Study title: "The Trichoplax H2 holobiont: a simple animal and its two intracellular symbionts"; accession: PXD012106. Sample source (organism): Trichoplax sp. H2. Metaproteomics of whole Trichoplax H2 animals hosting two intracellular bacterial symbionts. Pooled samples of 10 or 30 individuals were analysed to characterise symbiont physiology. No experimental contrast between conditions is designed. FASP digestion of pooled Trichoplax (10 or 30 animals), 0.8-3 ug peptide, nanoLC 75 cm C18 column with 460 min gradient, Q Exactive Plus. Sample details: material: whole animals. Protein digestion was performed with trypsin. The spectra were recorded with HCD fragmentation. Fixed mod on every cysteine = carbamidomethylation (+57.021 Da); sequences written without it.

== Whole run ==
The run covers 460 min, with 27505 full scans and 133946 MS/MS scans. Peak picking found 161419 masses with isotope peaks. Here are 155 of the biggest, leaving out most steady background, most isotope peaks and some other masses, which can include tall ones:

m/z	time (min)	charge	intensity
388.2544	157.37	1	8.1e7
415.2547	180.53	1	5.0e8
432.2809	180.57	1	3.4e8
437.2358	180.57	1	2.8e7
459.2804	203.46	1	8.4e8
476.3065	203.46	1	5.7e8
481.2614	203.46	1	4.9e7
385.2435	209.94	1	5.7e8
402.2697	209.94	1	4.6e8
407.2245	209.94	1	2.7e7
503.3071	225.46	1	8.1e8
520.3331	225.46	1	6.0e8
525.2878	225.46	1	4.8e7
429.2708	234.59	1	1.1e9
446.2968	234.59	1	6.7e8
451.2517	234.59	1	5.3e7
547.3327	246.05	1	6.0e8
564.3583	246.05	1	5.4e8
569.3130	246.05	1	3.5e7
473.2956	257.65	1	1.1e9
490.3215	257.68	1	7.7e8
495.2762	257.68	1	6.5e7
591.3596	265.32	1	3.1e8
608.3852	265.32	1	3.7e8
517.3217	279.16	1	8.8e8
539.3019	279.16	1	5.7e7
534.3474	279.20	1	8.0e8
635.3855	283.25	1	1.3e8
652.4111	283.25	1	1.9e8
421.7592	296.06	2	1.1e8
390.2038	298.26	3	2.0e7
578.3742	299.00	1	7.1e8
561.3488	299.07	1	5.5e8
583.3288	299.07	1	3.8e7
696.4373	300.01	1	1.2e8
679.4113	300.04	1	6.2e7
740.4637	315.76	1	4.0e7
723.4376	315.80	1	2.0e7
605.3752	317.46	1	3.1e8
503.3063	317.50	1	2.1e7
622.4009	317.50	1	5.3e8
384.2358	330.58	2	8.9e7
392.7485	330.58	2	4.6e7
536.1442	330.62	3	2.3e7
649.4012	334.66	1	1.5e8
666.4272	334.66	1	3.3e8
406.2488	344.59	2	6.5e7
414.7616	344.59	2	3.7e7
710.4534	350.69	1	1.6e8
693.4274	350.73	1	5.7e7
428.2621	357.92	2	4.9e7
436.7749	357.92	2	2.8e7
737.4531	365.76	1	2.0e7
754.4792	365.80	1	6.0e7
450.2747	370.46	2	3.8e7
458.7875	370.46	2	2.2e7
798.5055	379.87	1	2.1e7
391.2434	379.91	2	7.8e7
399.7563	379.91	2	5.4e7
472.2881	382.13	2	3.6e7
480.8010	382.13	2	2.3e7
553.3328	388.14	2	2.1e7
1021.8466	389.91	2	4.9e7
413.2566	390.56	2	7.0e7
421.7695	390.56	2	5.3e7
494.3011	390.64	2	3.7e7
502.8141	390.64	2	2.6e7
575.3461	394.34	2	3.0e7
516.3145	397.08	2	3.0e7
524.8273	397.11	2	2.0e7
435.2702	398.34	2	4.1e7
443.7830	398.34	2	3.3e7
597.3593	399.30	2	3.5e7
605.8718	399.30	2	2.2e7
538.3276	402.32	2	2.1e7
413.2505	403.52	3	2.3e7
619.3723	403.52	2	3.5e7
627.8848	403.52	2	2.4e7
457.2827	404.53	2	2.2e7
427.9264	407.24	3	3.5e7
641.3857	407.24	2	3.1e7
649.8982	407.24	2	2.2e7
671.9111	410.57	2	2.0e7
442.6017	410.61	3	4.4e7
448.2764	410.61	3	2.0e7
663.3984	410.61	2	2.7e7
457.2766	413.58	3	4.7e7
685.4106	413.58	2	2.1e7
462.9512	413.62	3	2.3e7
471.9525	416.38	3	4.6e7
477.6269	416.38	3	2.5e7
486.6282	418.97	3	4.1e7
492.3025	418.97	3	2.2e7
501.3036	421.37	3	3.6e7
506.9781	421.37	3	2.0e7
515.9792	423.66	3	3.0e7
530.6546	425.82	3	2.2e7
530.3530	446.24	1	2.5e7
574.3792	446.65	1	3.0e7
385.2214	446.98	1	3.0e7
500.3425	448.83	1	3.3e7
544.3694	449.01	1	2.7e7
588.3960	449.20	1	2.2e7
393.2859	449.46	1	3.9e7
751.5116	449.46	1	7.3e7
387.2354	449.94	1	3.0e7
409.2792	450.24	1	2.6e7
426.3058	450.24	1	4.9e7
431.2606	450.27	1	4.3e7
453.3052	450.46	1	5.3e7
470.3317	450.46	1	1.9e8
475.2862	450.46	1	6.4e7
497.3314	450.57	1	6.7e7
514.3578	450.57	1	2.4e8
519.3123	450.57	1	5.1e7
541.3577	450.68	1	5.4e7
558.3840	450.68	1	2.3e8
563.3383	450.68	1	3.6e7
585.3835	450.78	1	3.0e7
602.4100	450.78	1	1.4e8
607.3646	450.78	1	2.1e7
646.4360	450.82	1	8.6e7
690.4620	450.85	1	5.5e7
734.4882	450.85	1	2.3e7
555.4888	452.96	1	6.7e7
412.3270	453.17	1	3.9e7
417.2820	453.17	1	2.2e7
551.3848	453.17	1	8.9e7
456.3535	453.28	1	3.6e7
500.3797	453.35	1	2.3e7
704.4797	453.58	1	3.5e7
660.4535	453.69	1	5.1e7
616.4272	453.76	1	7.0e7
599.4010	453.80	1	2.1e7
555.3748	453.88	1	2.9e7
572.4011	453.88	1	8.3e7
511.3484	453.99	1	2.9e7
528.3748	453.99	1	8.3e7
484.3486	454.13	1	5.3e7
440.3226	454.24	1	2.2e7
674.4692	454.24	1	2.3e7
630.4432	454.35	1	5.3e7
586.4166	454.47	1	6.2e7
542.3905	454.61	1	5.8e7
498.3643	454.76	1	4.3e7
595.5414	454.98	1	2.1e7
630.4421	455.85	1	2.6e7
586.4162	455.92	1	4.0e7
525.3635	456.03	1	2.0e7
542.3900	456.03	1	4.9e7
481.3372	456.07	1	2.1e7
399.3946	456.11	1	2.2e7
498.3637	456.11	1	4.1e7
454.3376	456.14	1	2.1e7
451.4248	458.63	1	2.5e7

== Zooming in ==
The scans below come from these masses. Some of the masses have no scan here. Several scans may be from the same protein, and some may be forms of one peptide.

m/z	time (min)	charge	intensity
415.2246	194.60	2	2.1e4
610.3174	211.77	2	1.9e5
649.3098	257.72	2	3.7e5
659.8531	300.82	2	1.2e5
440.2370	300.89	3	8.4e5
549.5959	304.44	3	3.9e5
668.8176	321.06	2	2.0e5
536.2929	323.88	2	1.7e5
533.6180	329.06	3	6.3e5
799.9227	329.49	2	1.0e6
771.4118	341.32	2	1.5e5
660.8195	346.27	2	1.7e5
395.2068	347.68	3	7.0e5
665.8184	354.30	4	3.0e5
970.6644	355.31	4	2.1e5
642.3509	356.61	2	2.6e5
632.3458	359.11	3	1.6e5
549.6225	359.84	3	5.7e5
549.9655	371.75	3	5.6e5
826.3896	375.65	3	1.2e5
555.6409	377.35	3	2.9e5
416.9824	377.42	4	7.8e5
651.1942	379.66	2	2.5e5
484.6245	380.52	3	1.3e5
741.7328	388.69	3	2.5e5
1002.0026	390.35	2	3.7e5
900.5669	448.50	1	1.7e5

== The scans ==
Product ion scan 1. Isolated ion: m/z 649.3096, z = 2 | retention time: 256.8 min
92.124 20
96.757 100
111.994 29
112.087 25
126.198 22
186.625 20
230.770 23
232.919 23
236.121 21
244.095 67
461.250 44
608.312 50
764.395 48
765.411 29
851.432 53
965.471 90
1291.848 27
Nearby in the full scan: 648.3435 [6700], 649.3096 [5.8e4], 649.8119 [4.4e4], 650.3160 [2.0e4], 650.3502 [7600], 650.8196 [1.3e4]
Top candidate: SSSANSGVFSQAR, 90%
From: Aminopeptidase (TRIADDRAFT_63983, B3S0G8, Trichoplax adhaerens)
Interpreted peaks:
| m/z | ion |
|---|---|
| 461.250 | y4 |
| 608.312 | y5 |
| 764.395 | y7 |
| 851.432 | y8 |
| 965.471 | y9 |
| 244.095 | b3-H2O |
| 112.087 | imm(R-NH3) |

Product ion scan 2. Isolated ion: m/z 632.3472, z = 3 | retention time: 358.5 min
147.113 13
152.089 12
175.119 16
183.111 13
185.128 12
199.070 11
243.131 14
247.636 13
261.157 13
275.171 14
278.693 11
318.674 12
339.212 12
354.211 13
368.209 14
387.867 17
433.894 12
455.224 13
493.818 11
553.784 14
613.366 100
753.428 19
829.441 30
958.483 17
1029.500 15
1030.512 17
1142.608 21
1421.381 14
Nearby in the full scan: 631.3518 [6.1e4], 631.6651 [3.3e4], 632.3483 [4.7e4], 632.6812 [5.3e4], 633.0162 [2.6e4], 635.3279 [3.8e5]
Top candidate: APKGAQTVIAESEPEVLR, 90%
From: Large ribosomal subunit protein eL21 (TRIADDRAFT_37276, B3RMF8, Trichoplax adhaerens)
Interpreted peaks:
| m/z | ion |
|---|---|
| 175.119 | y1 |
| 613.366 | y5 |
| 829.441 | y7 |
| 958.483 | y8 |
| 1142.608 | y10 |
| 354.211 | b4 |
| 753.428 | b8 |
| 318.674 | b7-H2O++ |
| 368.209 | b8-H2O++ |
| 185.128 | int IA |

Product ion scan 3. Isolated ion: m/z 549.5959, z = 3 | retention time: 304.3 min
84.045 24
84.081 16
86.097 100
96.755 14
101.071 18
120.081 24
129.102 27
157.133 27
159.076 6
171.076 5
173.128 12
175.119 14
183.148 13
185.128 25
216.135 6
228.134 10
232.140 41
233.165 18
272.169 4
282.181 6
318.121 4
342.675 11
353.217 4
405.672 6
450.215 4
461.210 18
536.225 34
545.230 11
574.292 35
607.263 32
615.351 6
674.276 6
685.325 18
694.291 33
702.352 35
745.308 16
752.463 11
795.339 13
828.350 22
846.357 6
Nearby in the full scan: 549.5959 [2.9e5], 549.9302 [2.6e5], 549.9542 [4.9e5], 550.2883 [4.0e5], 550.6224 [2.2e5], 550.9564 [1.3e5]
Top candidate: SERGDEATVQLNDGR, 99%
From: Myosin motor domain-containing protein (TRIADDRAFT_51158, B3SCL6, Trichoplax adhaerens)
Interpreted peaks:
| m/z | ion |
|---|---|
| 175.119 | y1 |
| 232.140 | y2 |
| 461.210 | y4 |
| 574.292 | y5 |
| 702.352 | y6 |
| 545.230 | b5 |
| 674.276 | b6 |
| 745.308 | b7 |
| 846.357 | b8 |
| 685.325 | y6-NH3 |
| 342.675 | y6-H2O++ |
| 828.350 | b8-H2O |
| 228.134 | int VQ |
| 84.045 | imm(E-H2O) |
| 86.097 | imm(L/I) |
| 101.071 | imm(Q) |
Looks chimeric with: LASKPIAATTSASNCR (3+, m/z 549.95): b2 185.128, y4 536.225, y5 607.263, y6 694.291, b8 752.463, y7 795.339

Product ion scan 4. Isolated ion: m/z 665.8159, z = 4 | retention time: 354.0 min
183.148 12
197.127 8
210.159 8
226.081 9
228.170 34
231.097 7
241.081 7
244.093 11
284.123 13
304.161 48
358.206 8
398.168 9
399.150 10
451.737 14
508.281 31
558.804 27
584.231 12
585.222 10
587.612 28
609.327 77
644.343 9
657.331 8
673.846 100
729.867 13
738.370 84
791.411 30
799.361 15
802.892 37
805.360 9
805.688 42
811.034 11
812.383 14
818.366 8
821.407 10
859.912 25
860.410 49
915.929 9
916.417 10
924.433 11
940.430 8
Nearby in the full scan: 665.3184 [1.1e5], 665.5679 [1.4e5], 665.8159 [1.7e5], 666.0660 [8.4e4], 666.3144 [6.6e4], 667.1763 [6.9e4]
Top candidate: KVPGEN(+0.98)GEENEEETTIAIREEER isolated at M+1, 85%
From: Radial spoke head protein 9 homolog (TRIADDRAFT_26904, B3S0N2, Trichoplax adhaerens)
Interpreted peaks:
| m/z | ion |
|---|---|
| 304.161 | y2 |
| 451.737 | y7++ |
| 508.281 | y8++ |
| 558.804 | y9++ |
| 609.327 | y10++ |
| 673.846 | y11++ |
| 738.370 | y12++ |
| 802.892 | y13++ |
| 859.912 | y14++ |
| 924.433 | y15++ |
| 228.170 | b2 |
| 812.383 | b8 |
| 210.159 | b2-H2O |
| 197.127 | int VP |
| 226.081 | int EN-H2O |
| 231.097 | int ET |
| 244.093 | int EN |
| 284.123 | int PGE |
| 399.150 | int PGEN(+0.98) |
| 860.410 | y14++ 13C |

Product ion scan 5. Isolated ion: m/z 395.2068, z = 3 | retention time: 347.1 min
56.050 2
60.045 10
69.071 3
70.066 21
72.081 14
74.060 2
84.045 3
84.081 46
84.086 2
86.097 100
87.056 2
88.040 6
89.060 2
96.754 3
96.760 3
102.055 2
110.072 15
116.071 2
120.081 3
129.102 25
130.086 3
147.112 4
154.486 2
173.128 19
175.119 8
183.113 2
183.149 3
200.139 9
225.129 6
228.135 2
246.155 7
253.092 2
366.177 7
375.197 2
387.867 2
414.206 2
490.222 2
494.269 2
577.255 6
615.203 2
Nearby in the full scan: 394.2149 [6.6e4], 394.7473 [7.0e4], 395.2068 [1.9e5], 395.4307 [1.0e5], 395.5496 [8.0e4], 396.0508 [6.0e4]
Top candidate: KLDHLSDEAR, 99%
From: Uncharacterized protein (TRIADDRAFT_63996, B3RYX3, Trichoplax adhaerens)
Interpreted peaks:
| m/z | ion |
|---|---|
| 175.119 | y1 |
| 246.155 | y2 |
| 375.197 | y3 |
| 490.222 | y4 |
| 577.255 | y5 |
| 414.206 | y7++ |
| 494.269 | b4 |
| 253.092 | int DH |
| 366.177 | int LDH |
| 60.045 | imm(S) |
| 84.045 | imm(E-H2O) |
| 84.081 | imm(K-NH3) |
| 86.097 | imm(L/I) |
| 88.040 | imm(D) |
| 102.055 | imm(E) |
| 110.072 | imm(H) |

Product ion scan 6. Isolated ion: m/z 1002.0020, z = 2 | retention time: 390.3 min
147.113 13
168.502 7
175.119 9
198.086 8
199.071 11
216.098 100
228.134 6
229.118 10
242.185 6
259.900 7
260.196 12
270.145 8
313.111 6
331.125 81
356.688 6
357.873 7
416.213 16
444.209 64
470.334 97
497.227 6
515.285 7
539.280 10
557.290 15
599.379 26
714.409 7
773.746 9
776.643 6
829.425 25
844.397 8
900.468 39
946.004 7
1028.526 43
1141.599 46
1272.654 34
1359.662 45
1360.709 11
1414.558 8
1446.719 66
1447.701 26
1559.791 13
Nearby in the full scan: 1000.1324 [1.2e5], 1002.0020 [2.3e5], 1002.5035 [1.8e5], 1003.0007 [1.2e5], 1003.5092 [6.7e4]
Top candidate: NTDLLSSMIQADDEPILK, 99%
From: Nucleosome assembly protein 1-like 4 (TRIADDRAFT_32481, B3SAQ7, Trichoplax adhaerens)
Interpreted peaks:
| m/z | ion |
|---|---|
| 147.113 | y1 |
| 260.196 | y2 |
| 470.334 | y4 |
| 599.379 | y5 |
| 714.409 | y6 |
| 829.425 | y7 |
| 900.468 | y8 |
| 1028.526 | y9 |
| 1141.599 | y10 |
| 1272.654 | y11 |
| 1359.662 | y12 |
| 1446.719 | y13 |
| 1559.791 | y14 |
| 216.098 | b2 |
| 331.125 | b3 |
| 444.209 | b4 |
| 557.290 | b5 |
| 242.185 | y2-H2O |
| 198.086 | b2-H2O |
| 199.071 | b2-NH3 |
| 313.111 | b3-H2O |
| 539.280 | b5-H2O |
| 844.397 | b8-H2O |
| 416.213 | a4 |
| 229.118 | int DL |

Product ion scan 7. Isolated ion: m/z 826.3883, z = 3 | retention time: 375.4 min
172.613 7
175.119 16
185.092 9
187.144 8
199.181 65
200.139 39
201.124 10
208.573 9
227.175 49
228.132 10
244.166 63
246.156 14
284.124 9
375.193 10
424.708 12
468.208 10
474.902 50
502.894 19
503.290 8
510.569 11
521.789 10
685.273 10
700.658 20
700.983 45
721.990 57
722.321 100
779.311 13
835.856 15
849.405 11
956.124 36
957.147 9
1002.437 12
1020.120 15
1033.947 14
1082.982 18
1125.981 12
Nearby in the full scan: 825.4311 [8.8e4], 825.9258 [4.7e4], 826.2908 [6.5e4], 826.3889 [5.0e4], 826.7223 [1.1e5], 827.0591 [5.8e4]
Top candidate: ILSPPADILGMM(+15.99)DSGDDTEKEAR, 60%; alternatively ILSPPADILGM(+15.99)MDSGDDTEKEAR, 25%
Same sequence; the site is what is uncertain.
From: Aminopeptidase (TRIADDRAFT_63983, B3S0G8, Trichoplax adhaerens)
Interpreted peaks, taking the likeliest candidate:
| m/z | ion |
|---|---|
| 175.119 | y1 |
| 246.156 | y2 |
| 375.193 | y3 |
| 503.290 | y4 |
| 424.708 | y7++ |
| 685.273 | y12++ |
| 779.311 | y14++ |
| 835.856 | y15++ |
| 1033.947 | y19++ |
| 721.990 | y20+++ |
| 1125.981 | y21++ |
| 227.175 | b2 |
| 1002.437 | y9-H2O |
| 199.181 | a2 |
| 284.124 | int PAD |
| 722.321 | y20+++ 13C |

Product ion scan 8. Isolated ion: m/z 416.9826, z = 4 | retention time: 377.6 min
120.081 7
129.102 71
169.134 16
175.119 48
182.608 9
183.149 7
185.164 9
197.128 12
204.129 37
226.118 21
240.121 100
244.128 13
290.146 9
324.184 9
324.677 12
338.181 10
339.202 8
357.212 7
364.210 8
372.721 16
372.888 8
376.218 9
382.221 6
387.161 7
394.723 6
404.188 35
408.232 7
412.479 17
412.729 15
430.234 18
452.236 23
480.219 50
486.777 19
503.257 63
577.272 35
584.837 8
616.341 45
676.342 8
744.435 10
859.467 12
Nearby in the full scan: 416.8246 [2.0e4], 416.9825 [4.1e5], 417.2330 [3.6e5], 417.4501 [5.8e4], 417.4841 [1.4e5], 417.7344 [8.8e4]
Top candidate: QPRDPVLDKLVNDR, 99%
From: Sodium/potassium-transporting ATPase subunit alpha (TRIADDRAFT_63163, B3RIH3, Trichoplax adhaerens)
Interpreted peaks:
| m/z | ion |
|---|---|
| 175.119 | y1 |
| 290.146 | y2 |
| 404.188 | y3 |
| 503.257 | y4 |
| 616.341 | y5 |
| 744.435 | y6 |
| 372.721 | y6++ |
| 859.467 | y7 |
| 430.234 | y7++ |
| 486.777 | y8++ |
| 584.837 | y10++ |
| 226.118 | b2 |
| 382.221 | b3 |
| 387.161 | y3-NH3 |
| 364.210 | b3-H2O |
| 182.608 | b3-H2O++ |
| 480.219 | b4-NH3 |
| 240.121 | b4-H2O++ |
| 577.272 | b5-NH3 |
| 676.342 | b6-NH3 |
| 338.181 | b6-H2O++ |
| 394.723 | b7-H2O++ |
| 452.236 | b8-H2O++ |
| 412.479 | precursor-H2O++++ |
| 412.729 | precursor-NH3++++ |
| 169.134 | int PV-CO |
| 197.128 | int PV |
| 244.128 | int DK |
| 357.212 | int LDK |

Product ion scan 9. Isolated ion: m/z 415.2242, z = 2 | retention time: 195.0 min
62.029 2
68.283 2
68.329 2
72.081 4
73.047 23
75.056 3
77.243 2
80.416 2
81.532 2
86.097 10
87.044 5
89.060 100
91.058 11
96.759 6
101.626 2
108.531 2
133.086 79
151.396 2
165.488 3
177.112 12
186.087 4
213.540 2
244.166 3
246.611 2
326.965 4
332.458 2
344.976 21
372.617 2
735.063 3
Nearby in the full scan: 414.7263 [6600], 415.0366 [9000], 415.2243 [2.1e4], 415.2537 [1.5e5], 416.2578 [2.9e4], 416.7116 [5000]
Top candidate: no peptide assigned

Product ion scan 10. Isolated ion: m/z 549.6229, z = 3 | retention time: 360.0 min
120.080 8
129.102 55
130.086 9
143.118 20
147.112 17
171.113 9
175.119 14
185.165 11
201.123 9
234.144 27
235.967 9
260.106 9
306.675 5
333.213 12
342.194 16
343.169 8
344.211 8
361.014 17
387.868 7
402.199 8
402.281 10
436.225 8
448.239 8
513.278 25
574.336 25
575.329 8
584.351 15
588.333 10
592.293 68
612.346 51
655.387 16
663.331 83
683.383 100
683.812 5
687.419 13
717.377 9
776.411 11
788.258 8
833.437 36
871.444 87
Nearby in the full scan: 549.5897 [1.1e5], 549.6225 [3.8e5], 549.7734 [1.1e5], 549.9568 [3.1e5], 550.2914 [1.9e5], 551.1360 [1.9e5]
Top candidate: RADIGVAMGIAGSDVSK, 99%
From: Sodium/potassium-transporting ATPase subunit alpha (TRIADDRAFT_63163, B3RIH3, Trichoplax adhaerens)
Interpreted peaks:
| m/z | ion |
|---|---|
| 147.112 | y1 |
| 234.144 | y2 |
| 333.213 | y3 |
| 448.239 | y4 |
| 592.293 | y6 |
| 663.331 | y7 |
| 776.411 | y8 |
| 833.437 | y9 |
| 343.169 | b3 |
| 513.278 | b5 |
| 612.346 | b6 |
| 306.675 | b6++ |
| 683.383 | b7 |
| 342.194 | b7++ |
| 871.444 | b9 |
| 436.225 | b9++ |
| 129.102 | y1-H2O |
| 130.086 | y1-NH3 |
| 584.351 | a6 |
| 655.387 | a7 |
| 143.118 | int IG-CO |
| 171.113 | int IG |
| 260.106 | int AMG |

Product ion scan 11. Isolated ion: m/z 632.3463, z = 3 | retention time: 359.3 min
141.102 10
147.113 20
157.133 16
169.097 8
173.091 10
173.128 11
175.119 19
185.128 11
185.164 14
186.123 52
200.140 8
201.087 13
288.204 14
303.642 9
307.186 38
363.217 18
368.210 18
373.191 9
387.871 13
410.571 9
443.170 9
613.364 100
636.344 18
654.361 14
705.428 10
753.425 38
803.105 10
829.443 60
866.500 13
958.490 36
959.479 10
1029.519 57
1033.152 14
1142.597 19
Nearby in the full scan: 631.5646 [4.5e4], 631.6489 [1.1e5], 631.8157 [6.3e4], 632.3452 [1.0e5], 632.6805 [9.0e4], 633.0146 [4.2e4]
The same precursor as scan 2. Shared peaks include that scan's b8, y1, y5, y7, y8 and y10.
Top candidate: APKGAQTVIAESEPEVLR, 99%
From: Large ribosomal subunit protein eL21 (TRIADDRAFT_37276, B3RMF8, Trichoplax adhaerens)
Interpreted peaks:
| m/z | ion |
|---|---|
| 175.119 | y1 |
| 288.204 | y2 |
| 613.364 | y5 |
| 307.186 | y5++ |
| 829.443 | y7 |
| 958.490 | y8 |
| 1029.519 | y9 |
| 1142.597 | y10 |
| 169.097 | b2 |
| 654.361 | b7 |
| 753.425 | b8 |
| 866.500 | b9 |
| 636.344 | b7-H2O |
| 368.210 | b8-H2O++ |
| 141.102 | a2 |
| 157.133 | int IA-CO |
| 173.091 | int AE-CO |
| 185.128 | int IA |
| 186.123 | int KG |
| 201.087 | int AE |

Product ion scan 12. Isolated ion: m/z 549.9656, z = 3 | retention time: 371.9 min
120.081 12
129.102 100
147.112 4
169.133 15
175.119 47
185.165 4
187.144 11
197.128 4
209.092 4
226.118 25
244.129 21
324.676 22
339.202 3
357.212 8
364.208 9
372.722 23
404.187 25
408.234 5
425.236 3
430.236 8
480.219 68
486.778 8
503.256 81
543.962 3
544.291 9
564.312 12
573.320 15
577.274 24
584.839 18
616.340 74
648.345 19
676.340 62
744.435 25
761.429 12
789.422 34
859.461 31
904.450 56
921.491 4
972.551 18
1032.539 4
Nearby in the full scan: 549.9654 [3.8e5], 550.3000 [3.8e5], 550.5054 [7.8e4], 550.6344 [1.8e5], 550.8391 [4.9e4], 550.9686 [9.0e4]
Against scan 8, this peptide measures about 17.03 Da lighter. Recurring here: scan 8's y4, y5, y6, y6++, y7, y7++, y8++ and y10++. Moved by the same mass: that scan's b2 to 209.092.
Top candidate: (-17.03)-QPRDPVLDKLVNDR, 99%
From: Sodium/potassium-transporting ATPase subunit alpha (TRIADDRAFT_63163, B3RIH3, Trichoplax adhaerens)
Interpreted peaks:
| m/z | ion |
|---|---|
| 175.119 | y1 |
| 404.187 | y3 |
| 503.256 | y4 |
| 616.340 | y5 |
| 744.435 | y6 |
| 372.722 | y6++ |
| 859.461 | y7 |
| 430.236 | y7++ |
| 972.551 | y8 |
| 486.778 | y8++ |
| 584.839 | y10++ |
| 209.092 | b2 |
| 480.219 | b4 |
| 577.274 | b5 |
| 676.340 | b6 |
| 789.422 | b7 |
| 904.450 | b8 |
| 1032.539 | b9 |
| 573.320 | b10++ |
| 364.208 | y6-NH3++ |
| 564.312 | b10-H2O++ |
| 648.345 | a6 |
| 761.429 | a7 |
| 543.962 | precursor-H2O+++ |
| 544.291 | precursor-NH3+++ |
| 169.133 | int PV-CO |
| 197.128 | int PV |
| 244.129 | int DK |
| 357.212 | int LDK |
| 425.236 | int DPVL |

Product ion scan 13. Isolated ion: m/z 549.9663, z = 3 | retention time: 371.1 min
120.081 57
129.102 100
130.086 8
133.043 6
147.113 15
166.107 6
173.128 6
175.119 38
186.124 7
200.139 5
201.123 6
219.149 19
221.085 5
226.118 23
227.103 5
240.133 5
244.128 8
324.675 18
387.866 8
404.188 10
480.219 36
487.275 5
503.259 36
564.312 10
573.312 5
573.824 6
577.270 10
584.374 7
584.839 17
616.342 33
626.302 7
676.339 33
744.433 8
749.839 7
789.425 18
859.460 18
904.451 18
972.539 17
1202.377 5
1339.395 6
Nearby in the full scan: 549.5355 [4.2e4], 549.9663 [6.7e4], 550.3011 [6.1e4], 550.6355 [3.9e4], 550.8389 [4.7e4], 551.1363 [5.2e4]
The same precursor as scan 12. The peaks in common include that scan's y1, y3, y4, y5, y6, y7, y8 and y10++.
Top candidate: (-17.03)-QPRDPVLDKLVNDR, 99%
From: Sodium/potassium-transporting ATPase subunit alpha (TRIADDRAFT_63163, B3RIH3, Trichoplax adhaerens)
Interpreted peaks:
| m/z | ion |
|---|---|
| 175.119 | y1 |
| 404.188 | y3 |
| 503.259 | y4 |
| 616.342 | y5 |
| 744.433 | y6 |
| 859.460 | y7 |
| 972.539 | y8 |
| 584.839 | y10++ |
| 480.219 | b4 |
| 577.270 | b5 |
| 676.339 | b6 |
| 789.425 | b7 |
| 904.451 | b8 |
| 573.312 | b10++ |
| 564.312 | b10-H2O++ |
| 244.128 | int DK |

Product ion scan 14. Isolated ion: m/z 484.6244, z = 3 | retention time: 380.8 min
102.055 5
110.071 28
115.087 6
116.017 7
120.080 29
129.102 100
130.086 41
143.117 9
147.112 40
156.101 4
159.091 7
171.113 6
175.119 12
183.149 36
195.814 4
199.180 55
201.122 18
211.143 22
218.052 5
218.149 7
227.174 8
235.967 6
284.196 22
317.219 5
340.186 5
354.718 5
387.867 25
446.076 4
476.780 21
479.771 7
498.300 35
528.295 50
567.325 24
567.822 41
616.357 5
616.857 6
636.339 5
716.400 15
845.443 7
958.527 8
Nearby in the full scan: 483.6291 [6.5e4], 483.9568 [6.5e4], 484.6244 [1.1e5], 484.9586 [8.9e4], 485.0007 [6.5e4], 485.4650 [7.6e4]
Top candidate: LIGLPLEGDAGIKR, 99%
From: Dystroglycan 1 (TRIADDRAFT_60041, B3S750, Trichoplax adhaerens)
Interpreted peaks:
| m/z | ion |
|---|---|
| 175.119 | y1 |
| 716.400 | y7 |
| 845.443 | y8 |
| 958.527 | y9 |
| 479.771 | y9++ |
| 528.295 | y10++ |
| 227.174 | b2 |
| 284.196 | b3 |
| 199.180 | a2 |
| 340.186 | int PLE |
| 102.055 | imm(E) |

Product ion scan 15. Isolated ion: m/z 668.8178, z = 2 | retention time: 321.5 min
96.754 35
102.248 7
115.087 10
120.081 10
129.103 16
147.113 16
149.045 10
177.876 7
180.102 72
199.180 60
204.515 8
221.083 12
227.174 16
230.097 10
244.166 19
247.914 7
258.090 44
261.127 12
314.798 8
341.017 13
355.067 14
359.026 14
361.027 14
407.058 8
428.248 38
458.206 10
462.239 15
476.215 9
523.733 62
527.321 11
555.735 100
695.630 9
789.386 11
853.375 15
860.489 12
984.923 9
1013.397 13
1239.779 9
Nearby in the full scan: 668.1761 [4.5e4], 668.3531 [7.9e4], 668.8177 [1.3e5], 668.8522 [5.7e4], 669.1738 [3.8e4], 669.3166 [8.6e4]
Top candidate: ILPCFDEPAM(+15.99)K, 99%
From: Aminopeptidase (TRIADDRAFT_63983, B3S0G8, Trichoplax adhaerens)
Interpreted peaks:
| m/z | ion |
|---|---|
| 147.113 | y1 |
| 462.239 | y4 |
| 853.375 | y7 |
| 1013.397 | y8 |
| 555.735 | y9++ |
| 227.174 | b2 |
| 129.103 | y1-H2O |
| 523.733 | y9-CH4SO++ |
| 199.180 | a2 |
| 120.081 | imm(F) |
Looks chimeric with: IM(+15.99)NTFSVVPSPK (2+, m/z 668.35): y2 244.166, b2 261.127, y4 428.248, b4 476.215, y5 527.321, y8 860.489

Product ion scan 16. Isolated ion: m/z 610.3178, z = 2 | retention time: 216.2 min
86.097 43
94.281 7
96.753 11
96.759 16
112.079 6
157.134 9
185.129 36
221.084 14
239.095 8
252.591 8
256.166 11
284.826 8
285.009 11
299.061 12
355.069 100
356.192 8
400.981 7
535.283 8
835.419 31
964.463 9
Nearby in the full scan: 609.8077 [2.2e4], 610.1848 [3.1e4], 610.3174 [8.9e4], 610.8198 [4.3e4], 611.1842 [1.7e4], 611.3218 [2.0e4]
Top candidate: IAAEGGSVSVSSR, 90%
From: Dehydrogenase/reductase SDR family member 4 (TRIADDRAFT_60225, B3S7M7, Trichoplax adhaerens)
Interpreted peaks:
| m/z | ion |
|---|---|
| 535.283 | y5 |
| 835.419 | y9 |
| 964.463 | y10 |
| 185.129 | b2 |
| 256.166 | b3 |
| 157.134 | a2 |
| 86.097 | imm(L/I) |

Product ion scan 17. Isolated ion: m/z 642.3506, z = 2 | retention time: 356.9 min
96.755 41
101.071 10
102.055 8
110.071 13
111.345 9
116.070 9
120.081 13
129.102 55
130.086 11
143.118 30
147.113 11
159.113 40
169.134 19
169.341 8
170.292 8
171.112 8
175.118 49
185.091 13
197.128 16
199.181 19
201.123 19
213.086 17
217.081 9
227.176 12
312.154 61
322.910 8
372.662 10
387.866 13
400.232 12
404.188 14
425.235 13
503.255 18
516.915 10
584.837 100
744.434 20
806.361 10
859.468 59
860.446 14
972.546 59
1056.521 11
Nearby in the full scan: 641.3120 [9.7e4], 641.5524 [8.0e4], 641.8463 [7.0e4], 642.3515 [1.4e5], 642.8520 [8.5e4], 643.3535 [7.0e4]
Compared with scan 8, the neutral mass is about 381.21 Da lighter. The peaks in common include scan 8's y1, y3, y4, y6, y7 and y10++.
Top candidate: DPVLDKLVNDR, 99%
From: Sodium/potassium-transporting ATPase subunit alpha (TRIADDRAFT_63163, B3RIH3, Trichoplax adhaerens)
Interpreted peaks:
| m/z | ion |
|---|---|
| 175.118 | y1 |
| 404.188 | y3 |
| 503.255 | y4 |
| 744.434 | y6 |
| 859.468 | y7 |
| 972.546 | y8 |
| 584.837 | y10++ |
| 213.086 | b2 |
| 312.154 | b3 |
| 425.235 | b4 |
| 185.091 | a2 |
| 169.134 | int PV-CO |
| 197.128 | int PV |

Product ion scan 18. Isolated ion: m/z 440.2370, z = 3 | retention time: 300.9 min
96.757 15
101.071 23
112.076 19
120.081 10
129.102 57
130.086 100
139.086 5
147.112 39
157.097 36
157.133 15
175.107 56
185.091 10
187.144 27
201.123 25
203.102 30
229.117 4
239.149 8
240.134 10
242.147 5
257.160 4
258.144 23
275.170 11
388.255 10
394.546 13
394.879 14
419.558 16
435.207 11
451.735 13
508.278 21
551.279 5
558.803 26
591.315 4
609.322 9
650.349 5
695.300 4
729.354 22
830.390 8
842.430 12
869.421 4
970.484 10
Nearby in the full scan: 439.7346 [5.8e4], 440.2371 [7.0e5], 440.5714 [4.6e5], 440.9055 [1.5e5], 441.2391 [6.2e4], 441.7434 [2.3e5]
Top candidate: TTTINREDIQK, 99%
From: Myosin motor domain-containing protein (TRIADDRAFT_51158, B3SCL6, Trichoplax adhaerens)
Interpreted peaks:
| m/z | ion |
|---|---|
| 147.112 | y1 |
| 275.170 | y2 |
| 388.255 | y3 |
| 451.735 | y7++ |
| 508.278 | y8++ |
| 558.803 | y9++ |
| 609.322 | y10++ |
| 203.102 | b2 |
| 129.102 | y1-H2O |
| 130.086 | y1-NH3 |
| 257.160 | y2-H2O |
| 258.144 | y2-NH3 |
| 185.091 | b2-H2O |
| 175.107 | a2 |
| 201.123 | int DI-CO |
| 229.117 | int DI |
| 242.147 | int IQ |
| 101.071 | imm(Q) |

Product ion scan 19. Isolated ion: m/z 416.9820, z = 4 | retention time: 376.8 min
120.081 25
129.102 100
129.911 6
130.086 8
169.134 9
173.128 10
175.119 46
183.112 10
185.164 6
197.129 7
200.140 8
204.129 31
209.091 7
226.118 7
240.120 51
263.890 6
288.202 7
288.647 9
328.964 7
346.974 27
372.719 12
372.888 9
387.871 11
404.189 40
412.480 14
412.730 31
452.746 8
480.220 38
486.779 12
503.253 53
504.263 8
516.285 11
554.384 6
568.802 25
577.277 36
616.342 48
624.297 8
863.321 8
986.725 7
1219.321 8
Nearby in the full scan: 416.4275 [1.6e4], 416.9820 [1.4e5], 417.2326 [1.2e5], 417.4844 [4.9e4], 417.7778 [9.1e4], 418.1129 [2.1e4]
Same precursor as scan 8. Shared peaks include that scan's b2, y1, y3, y4, y5, y6++ and y8++.
Top candidate: QPRDPVLDKLVNDR, 99%
From: Sodium/potassium-transporting ATPase subunit alpha (TRIADDRAFT_63163, B3RIH3, Trichoplax adhaerens)
Interpreted peaks:
| m/z | ion |
|---|---|
| 175.119 | y1 |
| 404.189 | y3 |
| 503.253 | y4 |
| 616.342 | y5 |
| 372.719 | y6++ |
| 486.779 | y8++ |
| 226.118 | b2 |
| 209.091 | b2-NH3 |
| 480.220 | b4-NH3 |
| 240.120 | b4-H2O++ |
| 577.277 | b5-NH3 |
| 288.647 | b5-H2O++ |
| 516.285 | b9-H2O++ |
| 412.480 | precursor-H2O++++ |
| 412.730 | precursor-NH3++++ |
| 169.134 | int PV-CO |
| 197.129 | int PV |

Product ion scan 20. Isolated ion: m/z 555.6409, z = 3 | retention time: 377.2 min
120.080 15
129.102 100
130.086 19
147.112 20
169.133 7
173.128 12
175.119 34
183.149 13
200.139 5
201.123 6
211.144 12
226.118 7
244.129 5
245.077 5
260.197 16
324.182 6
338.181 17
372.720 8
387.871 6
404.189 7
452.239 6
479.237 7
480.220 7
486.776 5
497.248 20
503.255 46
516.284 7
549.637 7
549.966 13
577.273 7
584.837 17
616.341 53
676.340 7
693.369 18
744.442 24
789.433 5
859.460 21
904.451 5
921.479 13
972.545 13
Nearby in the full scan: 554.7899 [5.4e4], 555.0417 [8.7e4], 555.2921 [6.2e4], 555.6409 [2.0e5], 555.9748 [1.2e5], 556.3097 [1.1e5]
Same neutral mass as scan 8, at another charge and at about the same time. Recurring here: that scan's y3, y4, y5, y6, y6++, y7, y8++ and y10++.
Top candidate: QPRDPVLDKLVNDR, 99%
From: Sodium/potassium-transporting ATPase subunit alpha (TRIADDRAFT_63163, B3RIH3, Trichoplax adhaerens)
Interpreted peaks:
| m/z | ion |
|---|---|
| 175.119 | y1 |
| 404.189 | y3 |
| 503.255 | y4 |
| 616.341 | y5 |
| 744.442 | y6 |
| 372.720 | y6++ |
| 859.460 | y7 |
| 972.545 | y8 |
| 486.776 | y8++ |
| 584.837 | y10++ |
| 226.118 | b2 |
| 497.248 | b4 |
| 693.369 | b6 |
| 921.479 | b8 |
| 479.237 | b4-H2O |
| 480.220 | b4-NH3 |
| 577.273 | b5-NH3 |
| 676.340 | b6-NH3 |
| 338.181 | b6-H2O++ |
| 789.433 | b7-NH3 |
| 904.451 | b8-NH3 |
| 452.239 | b8-H2O++ |
| 516.284 | b9-H2O++ |
| 549.637 | precursor-H2O+++ |
| 549.966 | precursor-NH3+++ |
| 244.129 | int DK |

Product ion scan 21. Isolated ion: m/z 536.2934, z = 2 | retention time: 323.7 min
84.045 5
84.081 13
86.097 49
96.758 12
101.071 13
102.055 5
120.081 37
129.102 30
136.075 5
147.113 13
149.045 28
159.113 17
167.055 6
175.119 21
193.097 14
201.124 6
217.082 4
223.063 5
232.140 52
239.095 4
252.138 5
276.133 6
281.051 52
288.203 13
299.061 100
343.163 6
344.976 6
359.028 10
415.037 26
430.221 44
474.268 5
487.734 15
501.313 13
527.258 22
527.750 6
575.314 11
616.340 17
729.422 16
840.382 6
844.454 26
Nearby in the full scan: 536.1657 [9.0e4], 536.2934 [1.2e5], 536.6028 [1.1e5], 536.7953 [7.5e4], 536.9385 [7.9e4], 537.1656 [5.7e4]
Top candidate: AGVDLDVNLR, 99%
From: Mitochondrial import receptor subunit TOM40 homolog (TRIADDRAFT_51380, B3RIV2, Trichoplax adhaerens)
Interpreted peaks:
| m/z | ion |
|---|---|
| 175.119 | y1 |
| 288.203 | y2 |
| 501.313 | y4 |
| 616.340 | y5 |
| 729.422 | y6 |
| 844.454 | y7 |
| 343.163 | b4 |
| 101.071 | a2 |
| 86.097 | imm(L/I) |

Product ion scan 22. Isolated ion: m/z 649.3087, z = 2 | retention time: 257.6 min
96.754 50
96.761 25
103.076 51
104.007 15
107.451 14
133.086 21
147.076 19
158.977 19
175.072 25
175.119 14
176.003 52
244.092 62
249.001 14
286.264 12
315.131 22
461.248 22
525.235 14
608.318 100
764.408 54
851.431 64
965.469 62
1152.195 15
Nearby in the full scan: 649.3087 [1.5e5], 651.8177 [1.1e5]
The same precursor as scan 1. Recurring here: that scan's y4, y5, y7 and y8.
Top candidate: SSSANSGVFSQAR, 99%
From: Aminopeptidase (TRIADDRAFT_63983, B3S0G8, Trichoplax adhaerens)
Interpreted peaks:
| m/z | ion |
|---|---|
| 175.119 | y1 |
| 461.248 | y4 |
| 608.318 | y5 |
| 764.408 | y7 |
| 851.431 | y8 |
| 175.072 | b2 |
| 244.092 | b3-H2O |
| 315.131 | b4-H2O |
| 147.076 | a2 |

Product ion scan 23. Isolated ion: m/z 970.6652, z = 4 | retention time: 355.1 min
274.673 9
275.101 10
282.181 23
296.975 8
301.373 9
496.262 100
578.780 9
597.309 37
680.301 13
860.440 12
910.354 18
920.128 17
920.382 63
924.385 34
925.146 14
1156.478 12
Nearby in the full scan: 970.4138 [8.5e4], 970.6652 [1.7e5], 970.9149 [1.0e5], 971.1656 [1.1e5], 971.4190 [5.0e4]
Top candidate: LAPLAGAEEADKDFDDDDDTSDTNSNTDNTQTPHSR isolated at M+1, 55%
From: Malectin domain-containing protein (TRIADDRAFT_4592, B3SAN5, Trichoplax adhaerens), if the peptide is right
Interpreted peaks:
| m/z | ion |
|---|---|
| 496.262 | y4 |
| 597.309 | y5 |
| 578.780 | y10++ |
| 924.385 | y34++++ |
| 282.181 | b3 |

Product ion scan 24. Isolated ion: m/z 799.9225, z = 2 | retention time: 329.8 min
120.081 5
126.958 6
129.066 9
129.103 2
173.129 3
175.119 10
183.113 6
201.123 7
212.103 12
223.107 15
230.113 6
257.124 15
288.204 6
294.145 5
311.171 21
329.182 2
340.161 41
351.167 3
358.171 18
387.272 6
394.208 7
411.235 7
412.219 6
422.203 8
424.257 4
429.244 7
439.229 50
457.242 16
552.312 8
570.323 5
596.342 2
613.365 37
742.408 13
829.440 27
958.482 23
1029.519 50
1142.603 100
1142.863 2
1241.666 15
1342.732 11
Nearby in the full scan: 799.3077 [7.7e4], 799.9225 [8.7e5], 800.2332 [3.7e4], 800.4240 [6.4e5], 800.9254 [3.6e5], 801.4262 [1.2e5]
Relative to scan 11, this peptide measures about 296.19 Da lighter. Recurring here: that scan's y1, y2, y5, y7, y8, y9 and y10. Moved by the same mass: scan 11's b7 to 358.171 (b4 here), b8 to 457.242 (b5 here), b9 to 570.323 (b6 here).
Top candidate: GAQTVIAESEPEVLR, 99%
From: Large ribosomal subunit protein eL21 (TRIADDRAFT_37276, B3RMF8, Trichoplax adhaerens)
Interpreted peaks:
| m/z | ion |
|---|---|
| 175.119 | y1 |
| 288.204 | y2 |
| 387.272 | y3 |
| 613.365 | y5 |
| 742.408 | y6 |
| 829.440 | y7 |
| 958.482 | y8 |
| 1029.519 | y9 |
| 1142.603 | y10 |
| 1241.666 | y11 |
| 129.066 | b2 |
| 257.124 | b3 |
| 358.171 | b4 |
| 457.242 | b5 |
| 570.323 | b6 |
| 596.342 | y5-NH3 |
| 340.161 | b4-H2O |
| 439.229 | b5-H2O |
| 552.312 | b6-H2O |
| 429.244 | a5 |
| 173.129 | int TV-CO |
| 183.113 | int TV-H2O |
| 201.123 | int TV |
| 212.103 | int QT-H2O |
| 230.113 | int QT |
| 311.171 | int QTV-H2O |
| 329.182 | int QTV |

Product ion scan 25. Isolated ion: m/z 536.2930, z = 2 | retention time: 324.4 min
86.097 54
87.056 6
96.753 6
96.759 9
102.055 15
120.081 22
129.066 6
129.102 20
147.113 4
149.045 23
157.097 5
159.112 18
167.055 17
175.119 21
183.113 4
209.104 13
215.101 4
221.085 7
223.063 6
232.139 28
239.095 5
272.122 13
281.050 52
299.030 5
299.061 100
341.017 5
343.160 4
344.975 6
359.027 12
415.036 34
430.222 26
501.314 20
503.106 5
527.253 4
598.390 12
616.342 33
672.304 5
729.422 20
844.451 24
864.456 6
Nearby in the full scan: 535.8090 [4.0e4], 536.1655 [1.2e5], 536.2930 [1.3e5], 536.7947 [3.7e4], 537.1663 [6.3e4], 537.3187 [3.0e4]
Same precursor as scan 21. Shared peaks include that scan's b4, y1, y4, y5, y6 and y7.
Top candidate: AGVDLDVNLR, 99%
From: Mitochondrial import receptor subunit TOM40 homolog (TRIADDRAFT_51380, B3RIV2, Trichoplax adhaerens)
Interpreted peaks:
| m/z | ion |
|---|---|
| 175.119 | y1 |
| 501.314 | y4 |
| 616.342 | y5 |
| 729.422 | y6 |
| 844.451 | y7 |
| 129.066 | b2 |
| 343.160 | b4 |
| 272.122 | int GVD |
| 86.097 | imm(L/I) |
| 87.056 | imm(N) |

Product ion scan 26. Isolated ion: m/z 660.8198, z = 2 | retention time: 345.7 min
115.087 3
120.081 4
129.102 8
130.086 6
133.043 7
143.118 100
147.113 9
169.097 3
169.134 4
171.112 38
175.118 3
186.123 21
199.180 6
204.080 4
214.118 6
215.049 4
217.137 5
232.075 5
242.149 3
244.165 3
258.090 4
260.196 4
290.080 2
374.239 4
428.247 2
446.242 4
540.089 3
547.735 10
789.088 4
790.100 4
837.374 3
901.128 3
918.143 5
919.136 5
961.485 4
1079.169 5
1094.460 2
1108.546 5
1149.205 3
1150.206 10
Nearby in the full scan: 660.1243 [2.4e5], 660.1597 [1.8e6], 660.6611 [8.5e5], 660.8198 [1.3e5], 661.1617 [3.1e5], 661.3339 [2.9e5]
Against scan 15, the neutral mass is about 16.00 Da lighter. The peaks in common include that scan's y1. Shifted by that mass, divided by the ion's charge: scan 15's y4 to 446.242, y7 to 837.374, y9++ to 547.735.
Top candidate: ILPCFDEPAMK, 90%
From: Aminopeptidase (TRIADDRAFT_63983, B3S0G8, Trichoplax adhaerens)
Interpreted peaks:
| m/z | ion |
|---|---|
| 147.113 | y1 |
| 446.242 | y4 |
| 837.374 | y7 |
| 1094.460 | y9 |
| 547.735 | y9++ |
| 129.102 | y1-H2O |
| 130.086 | y1-NH3 |
| 199.180 | a2 |
| 120.081 | imm(F) |
| 133.043 | imm(C(cam)) |

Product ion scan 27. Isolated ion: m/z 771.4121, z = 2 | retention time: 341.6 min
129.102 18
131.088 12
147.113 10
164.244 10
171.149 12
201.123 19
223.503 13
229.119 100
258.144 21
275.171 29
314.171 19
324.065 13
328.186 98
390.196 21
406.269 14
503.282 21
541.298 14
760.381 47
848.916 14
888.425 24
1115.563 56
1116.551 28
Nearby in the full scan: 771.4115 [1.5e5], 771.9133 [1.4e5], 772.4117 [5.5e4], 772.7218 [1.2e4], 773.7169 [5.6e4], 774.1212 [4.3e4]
Top candidate: LDVVNLQEQLDQK, 99%
From: Axonemal dynein light chain p33 (TRIADDRAFT_27491, B3S206, Trichoplax adhaerens)
Interpreted peaks:
| m/z | ion |
|---|---|
| 147.113 | y1 |
| 275.171 | y2 |
| 390.196 | y3 |
| 503.282 | y4 |
| 760.381 | y6 |
| 1115.563 | y9 |
| 229.119 | b2 |
| 328.186 | b3 |
| 541.298 | b5 |
| 129.102 | y1-H2O |
| 258.144 | y2-NH3 |
| 201.123 | a2 |
| 314.171 | int DVV |

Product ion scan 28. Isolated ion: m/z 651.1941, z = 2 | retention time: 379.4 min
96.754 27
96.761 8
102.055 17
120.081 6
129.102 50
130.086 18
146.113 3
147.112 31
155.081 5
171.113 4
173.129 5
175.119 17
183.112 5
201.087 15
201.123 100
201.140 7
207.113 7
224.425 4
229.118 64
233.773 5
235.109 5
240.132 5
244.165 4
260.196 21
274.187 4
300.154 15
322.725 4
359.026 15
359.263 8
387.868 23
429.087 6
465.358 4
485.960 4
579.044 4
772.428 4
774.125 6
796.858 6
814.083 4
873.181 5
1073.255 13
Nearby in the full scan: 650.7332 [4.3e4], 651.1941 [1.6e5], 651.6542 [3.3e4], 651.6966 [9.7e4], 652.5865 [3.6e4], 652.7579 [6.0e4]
Top candidate: not identified

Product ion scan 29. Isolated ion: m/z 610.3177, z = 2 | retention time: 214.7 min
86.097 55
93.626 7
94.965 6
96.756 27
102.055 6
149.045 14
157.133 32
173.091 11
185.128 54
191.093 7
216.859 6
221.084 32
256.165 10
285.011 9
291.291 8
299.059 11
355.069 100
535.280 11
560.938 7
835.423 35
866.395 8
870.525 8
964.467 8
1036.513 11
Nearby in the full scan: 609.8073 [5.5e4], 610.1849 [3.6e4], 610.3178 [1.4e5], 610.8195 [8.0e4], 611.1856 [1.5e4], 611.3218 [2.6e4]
Same precursor as scan 16, but 2 min earlier. The peaks in common include scan 16's b2, b3, y5, y9 and y10.
Top candidate: IAAEGGSVSVSSR, 90%
From: Dehydrogenase/reductase SDR family member 4 (TRIADDRAFT_60225, B3S7M7, Trichoplax adhaerens)
Interpreted peaks:
| m/z | ion |
|---|---|
| 535.280 | y5 |
| 835.423 | y9 |
| 964.467 | y10 |
| 185.128 | b2 |
| 256.165 | b3 |
| 157.133 | a2 |
| 86.097 | imm(L/I) |
| 102.055 | imm(E) |

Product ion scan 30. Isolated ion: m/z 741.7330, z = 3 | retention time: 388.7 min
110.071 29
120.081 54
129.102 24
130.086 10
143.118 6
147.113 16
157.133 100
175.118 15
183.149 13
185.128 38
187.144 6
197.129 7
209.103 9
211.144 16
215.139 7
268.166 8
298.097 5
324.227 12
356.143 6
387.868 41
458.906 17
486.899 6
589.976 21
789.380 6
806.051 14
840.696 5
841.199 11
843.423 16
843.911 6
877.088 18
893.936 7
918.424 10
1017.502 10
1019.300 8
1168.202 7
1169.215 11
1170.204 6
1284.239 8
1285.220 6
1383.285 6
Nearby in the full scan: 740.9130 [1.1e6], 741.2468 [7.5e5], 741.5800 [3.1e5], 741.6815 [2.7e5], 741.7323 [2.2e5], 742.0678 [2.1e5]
Top candidate: LPLLTPEELTVVEADNKADR, 90%
From: BTB domain-containing protein (TRIADDRAFT_58027, B3S2H5, Trichoplax adhaerens)
Interpreted peaks:
| m/z | ion |
|---|---|
| 175.118 | y1 |
| 789.380 | y7 |
| 918.424 | y8 |
| 1017.502 | y9 |
| 843.423 | y15++ |
| 893.936 | y16++ |
| 211.144 | b2 |
| 324.227 | b3 |
| 183.149 | a2 |

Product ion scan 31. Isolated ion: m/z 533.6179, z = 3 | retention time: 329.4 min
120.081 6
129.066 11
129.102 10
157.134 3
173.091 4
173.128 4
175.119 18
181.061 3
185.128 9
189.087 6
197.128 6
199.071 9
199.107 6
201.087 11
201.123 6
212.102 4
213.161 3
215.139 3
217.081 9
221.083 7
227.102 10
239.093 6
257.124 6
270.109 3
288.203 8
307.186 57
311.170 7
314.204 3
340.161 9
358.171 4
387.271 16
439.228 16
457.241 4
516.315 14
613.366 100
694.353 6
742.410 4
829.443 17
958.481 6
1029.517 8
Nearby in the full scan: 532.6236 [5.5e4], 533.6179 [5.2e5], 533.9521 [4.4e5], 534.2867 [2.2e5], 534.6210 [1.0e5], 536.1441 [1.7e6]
The same neutral mass as scan 24, at another charge and at about the same time. Recurring here: scan 24's y1, y2, y3, y5, y6, y7, y8 and y9.
Top candidate: GAQTVIAESEPEVLR, 99%
From: Large ribosomal subunit protein eL21 (TRIADDRAFT_37276, B3RMF8, Trichoplax adhaerens)
Interpreted peaks:
| m/z | ion |
|---|---|
| 175.119 | y1 |
| 288.203 | y2 |
| 387.271 | y3 |
| 516.315 | y4 |
| 613.366 | y5 |
| 307.186 | y5++ |
| 742.410 | y6 |
| 829.443 | y7 |
| 958.481 | y8 |
| 1029.517 | y9 |
| 129.066 | b2 |
| 257.124 | b3 |
| 358.171 | b4 |
| 457.241 | b5 |
| 340.161 | b4-H2O |
| 439.228 | b5-H2O |
| 157.134 | int IA-CO |
| 173.091 | int AE-CO |
| 173.128 | int TV-CO |
| 185.128 | int IA |
| 189.087 | int ES-CO |
| 199.071 | int ES-H2O |
| 199.107 | int EP-CO |
| 201.087 | int AE |
| 201.123 | int TV |
| 213.161 | int VI |
| 217.081 | int ES |
| 227.102 | int EP |

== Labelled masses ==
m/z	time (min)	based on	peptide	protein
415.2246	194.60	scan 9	unlabelled	-
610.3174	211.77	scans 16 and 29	IAAEGGSVSVSSR	Dehydrogenase/reductase SDR family member 4 (B3S7M7)
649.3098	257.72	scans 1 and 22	SSSANSGVFSQAR	Aminopeptidase (B3S0G8)
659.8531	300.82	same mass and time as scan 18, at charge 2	TTTINREDIQK	Myosin motor domain-containing protein (B3SCL6)
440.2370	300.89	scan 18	TTTINREDIQK	Myosin motor domain-containing protein (B3SCL6)
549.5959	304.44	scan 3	SERGDEATVQLNDGR	Myosin motor domain-containing protein (B3SCL6)
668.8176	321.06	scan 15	ILPCFDEPAM(+15.99)K	Aminopeptidase (B3S0G8)
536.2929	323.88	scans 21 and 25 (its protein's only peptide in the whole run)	AGVDLDVNLR	Mitochondrial import receptor subunit TOM40 homolog (B3RIV2) (rests on one peptide)
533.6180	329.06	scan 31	GAQTVIAESEPEVLR	Large ribosomal subunit protein eL21 (B3RMF8)
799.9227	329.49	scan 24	GAQTVIAESEPEVLR	Large ribosomal subunit protein eL21 (B3RMF8)
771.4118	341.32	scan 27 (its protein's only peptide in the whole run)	LDVVNLQEQLDQK	Axonemal dynein light chain p33 (B3S206) (rests on one peptide)
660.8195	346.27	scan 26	ILPCFDEPAMK	Aminopeptidase (B3S0G8)
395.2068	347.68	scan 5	KLDHLSDEAR	Uncharacterized protein (B3RYX3)
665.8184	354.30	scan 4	KVPGEN(+0.98)GEENEEETTIAIREEER isolated at M+1	Radial spoke head protein 9 homolog (B3S0N2)
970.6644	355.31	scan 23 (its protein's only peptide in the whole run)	LAPLAGAEEADKDFDDDDDTSDTNSNTDNTQTPHSR isolated at M+1 (uncertain)	Malectin domain-containing protein (B3SAN5), if the peptide is right (rests on one peptide)
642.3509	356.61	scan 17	DPVLDKLVNDR	Sodium/potassium-transporting ATPase subunit alpha (B3RIH3)
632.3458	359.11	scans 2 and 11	APKGAQTVIAESEPEVLR	Large ribosomal subunit protein eL21 (B3RMF8)
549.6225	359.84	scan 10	RADIGVAMGIAGSDVSK	Sodium/potassium-transporting ATPase subunit alpha (B3RIH3)
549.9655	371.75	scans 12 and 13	(-17.03)-QPRDPVLDKLVNDR	Sodium/potassium-transporting ATPase subunit alpha (B3RIH3)
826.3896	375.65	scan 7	ILSPPADILGMM(+15.99)DSGDDTEKEAR (site uncertain)	Aminopeptidase (B3S0G8)
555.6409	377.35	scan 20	QPRDPVLDKLVNDR	Sodium/potassium-transporting ATPase subunit alpha (B3RIH3)
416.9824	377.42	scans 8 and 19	QPRDPVLDKLVNDR	Sodium/potassium-transporting ATPase subunit alpha (B3RIH3)
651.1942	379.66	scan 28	unlabelled	-
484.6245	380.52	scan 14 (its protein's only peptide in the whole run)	LIGLPLEGDAGIKR	Dystroglycan 1 (B3S750) (rests on one peptide)
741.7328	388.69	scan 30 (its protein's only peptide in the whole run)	LPLLTPEELTVVEADNKADR	BTB domain-containing protein (B3S2H5) (rests on one peptide)
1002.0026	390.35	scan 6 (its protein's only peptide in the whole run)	NTDLLSSMIQADDEPILK	Nucleosome assembly protein 1-like 4 (B3SAQ7) (rests on one peptide)
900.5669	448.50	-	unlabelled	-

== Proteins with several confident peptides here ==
- Scans 1, 7, 15, 22 and 26: 3 peptides of Aminopeptidase (TRIADDRAFT_63983, B3S0G8, Trichoplax adhaerens). These scans cover residues 211-221, 531-543 and 643-665 of its 874 residues.
- Scans 2, 11, 24 and 31: 2 peptides of Large ribosomal subunit protein eL21 (TRIADDRAFT_37276, B3RMF8, Trichoplax adhaerens). These scans cover residues 134-151 of its 159 residues.
- Scans 3 and 18: 2 peptides of Myosin motor domain-containing protein (TRIADDRAFT_51158, B3SCL6, Trichoplax adhaerens). These scans cover residues 56-81 of its 538 residues.
- Scans 8, 10, 12, 13, 17, 19 and 20: 3 peptides of Sodium/potassium-transporting ATPase subunit alpha (TRIADDRAFT_63163, B3RIH3, Trichoplax adhaerens). These scans cover residues 694-710 and 802-815 of its 991 residues.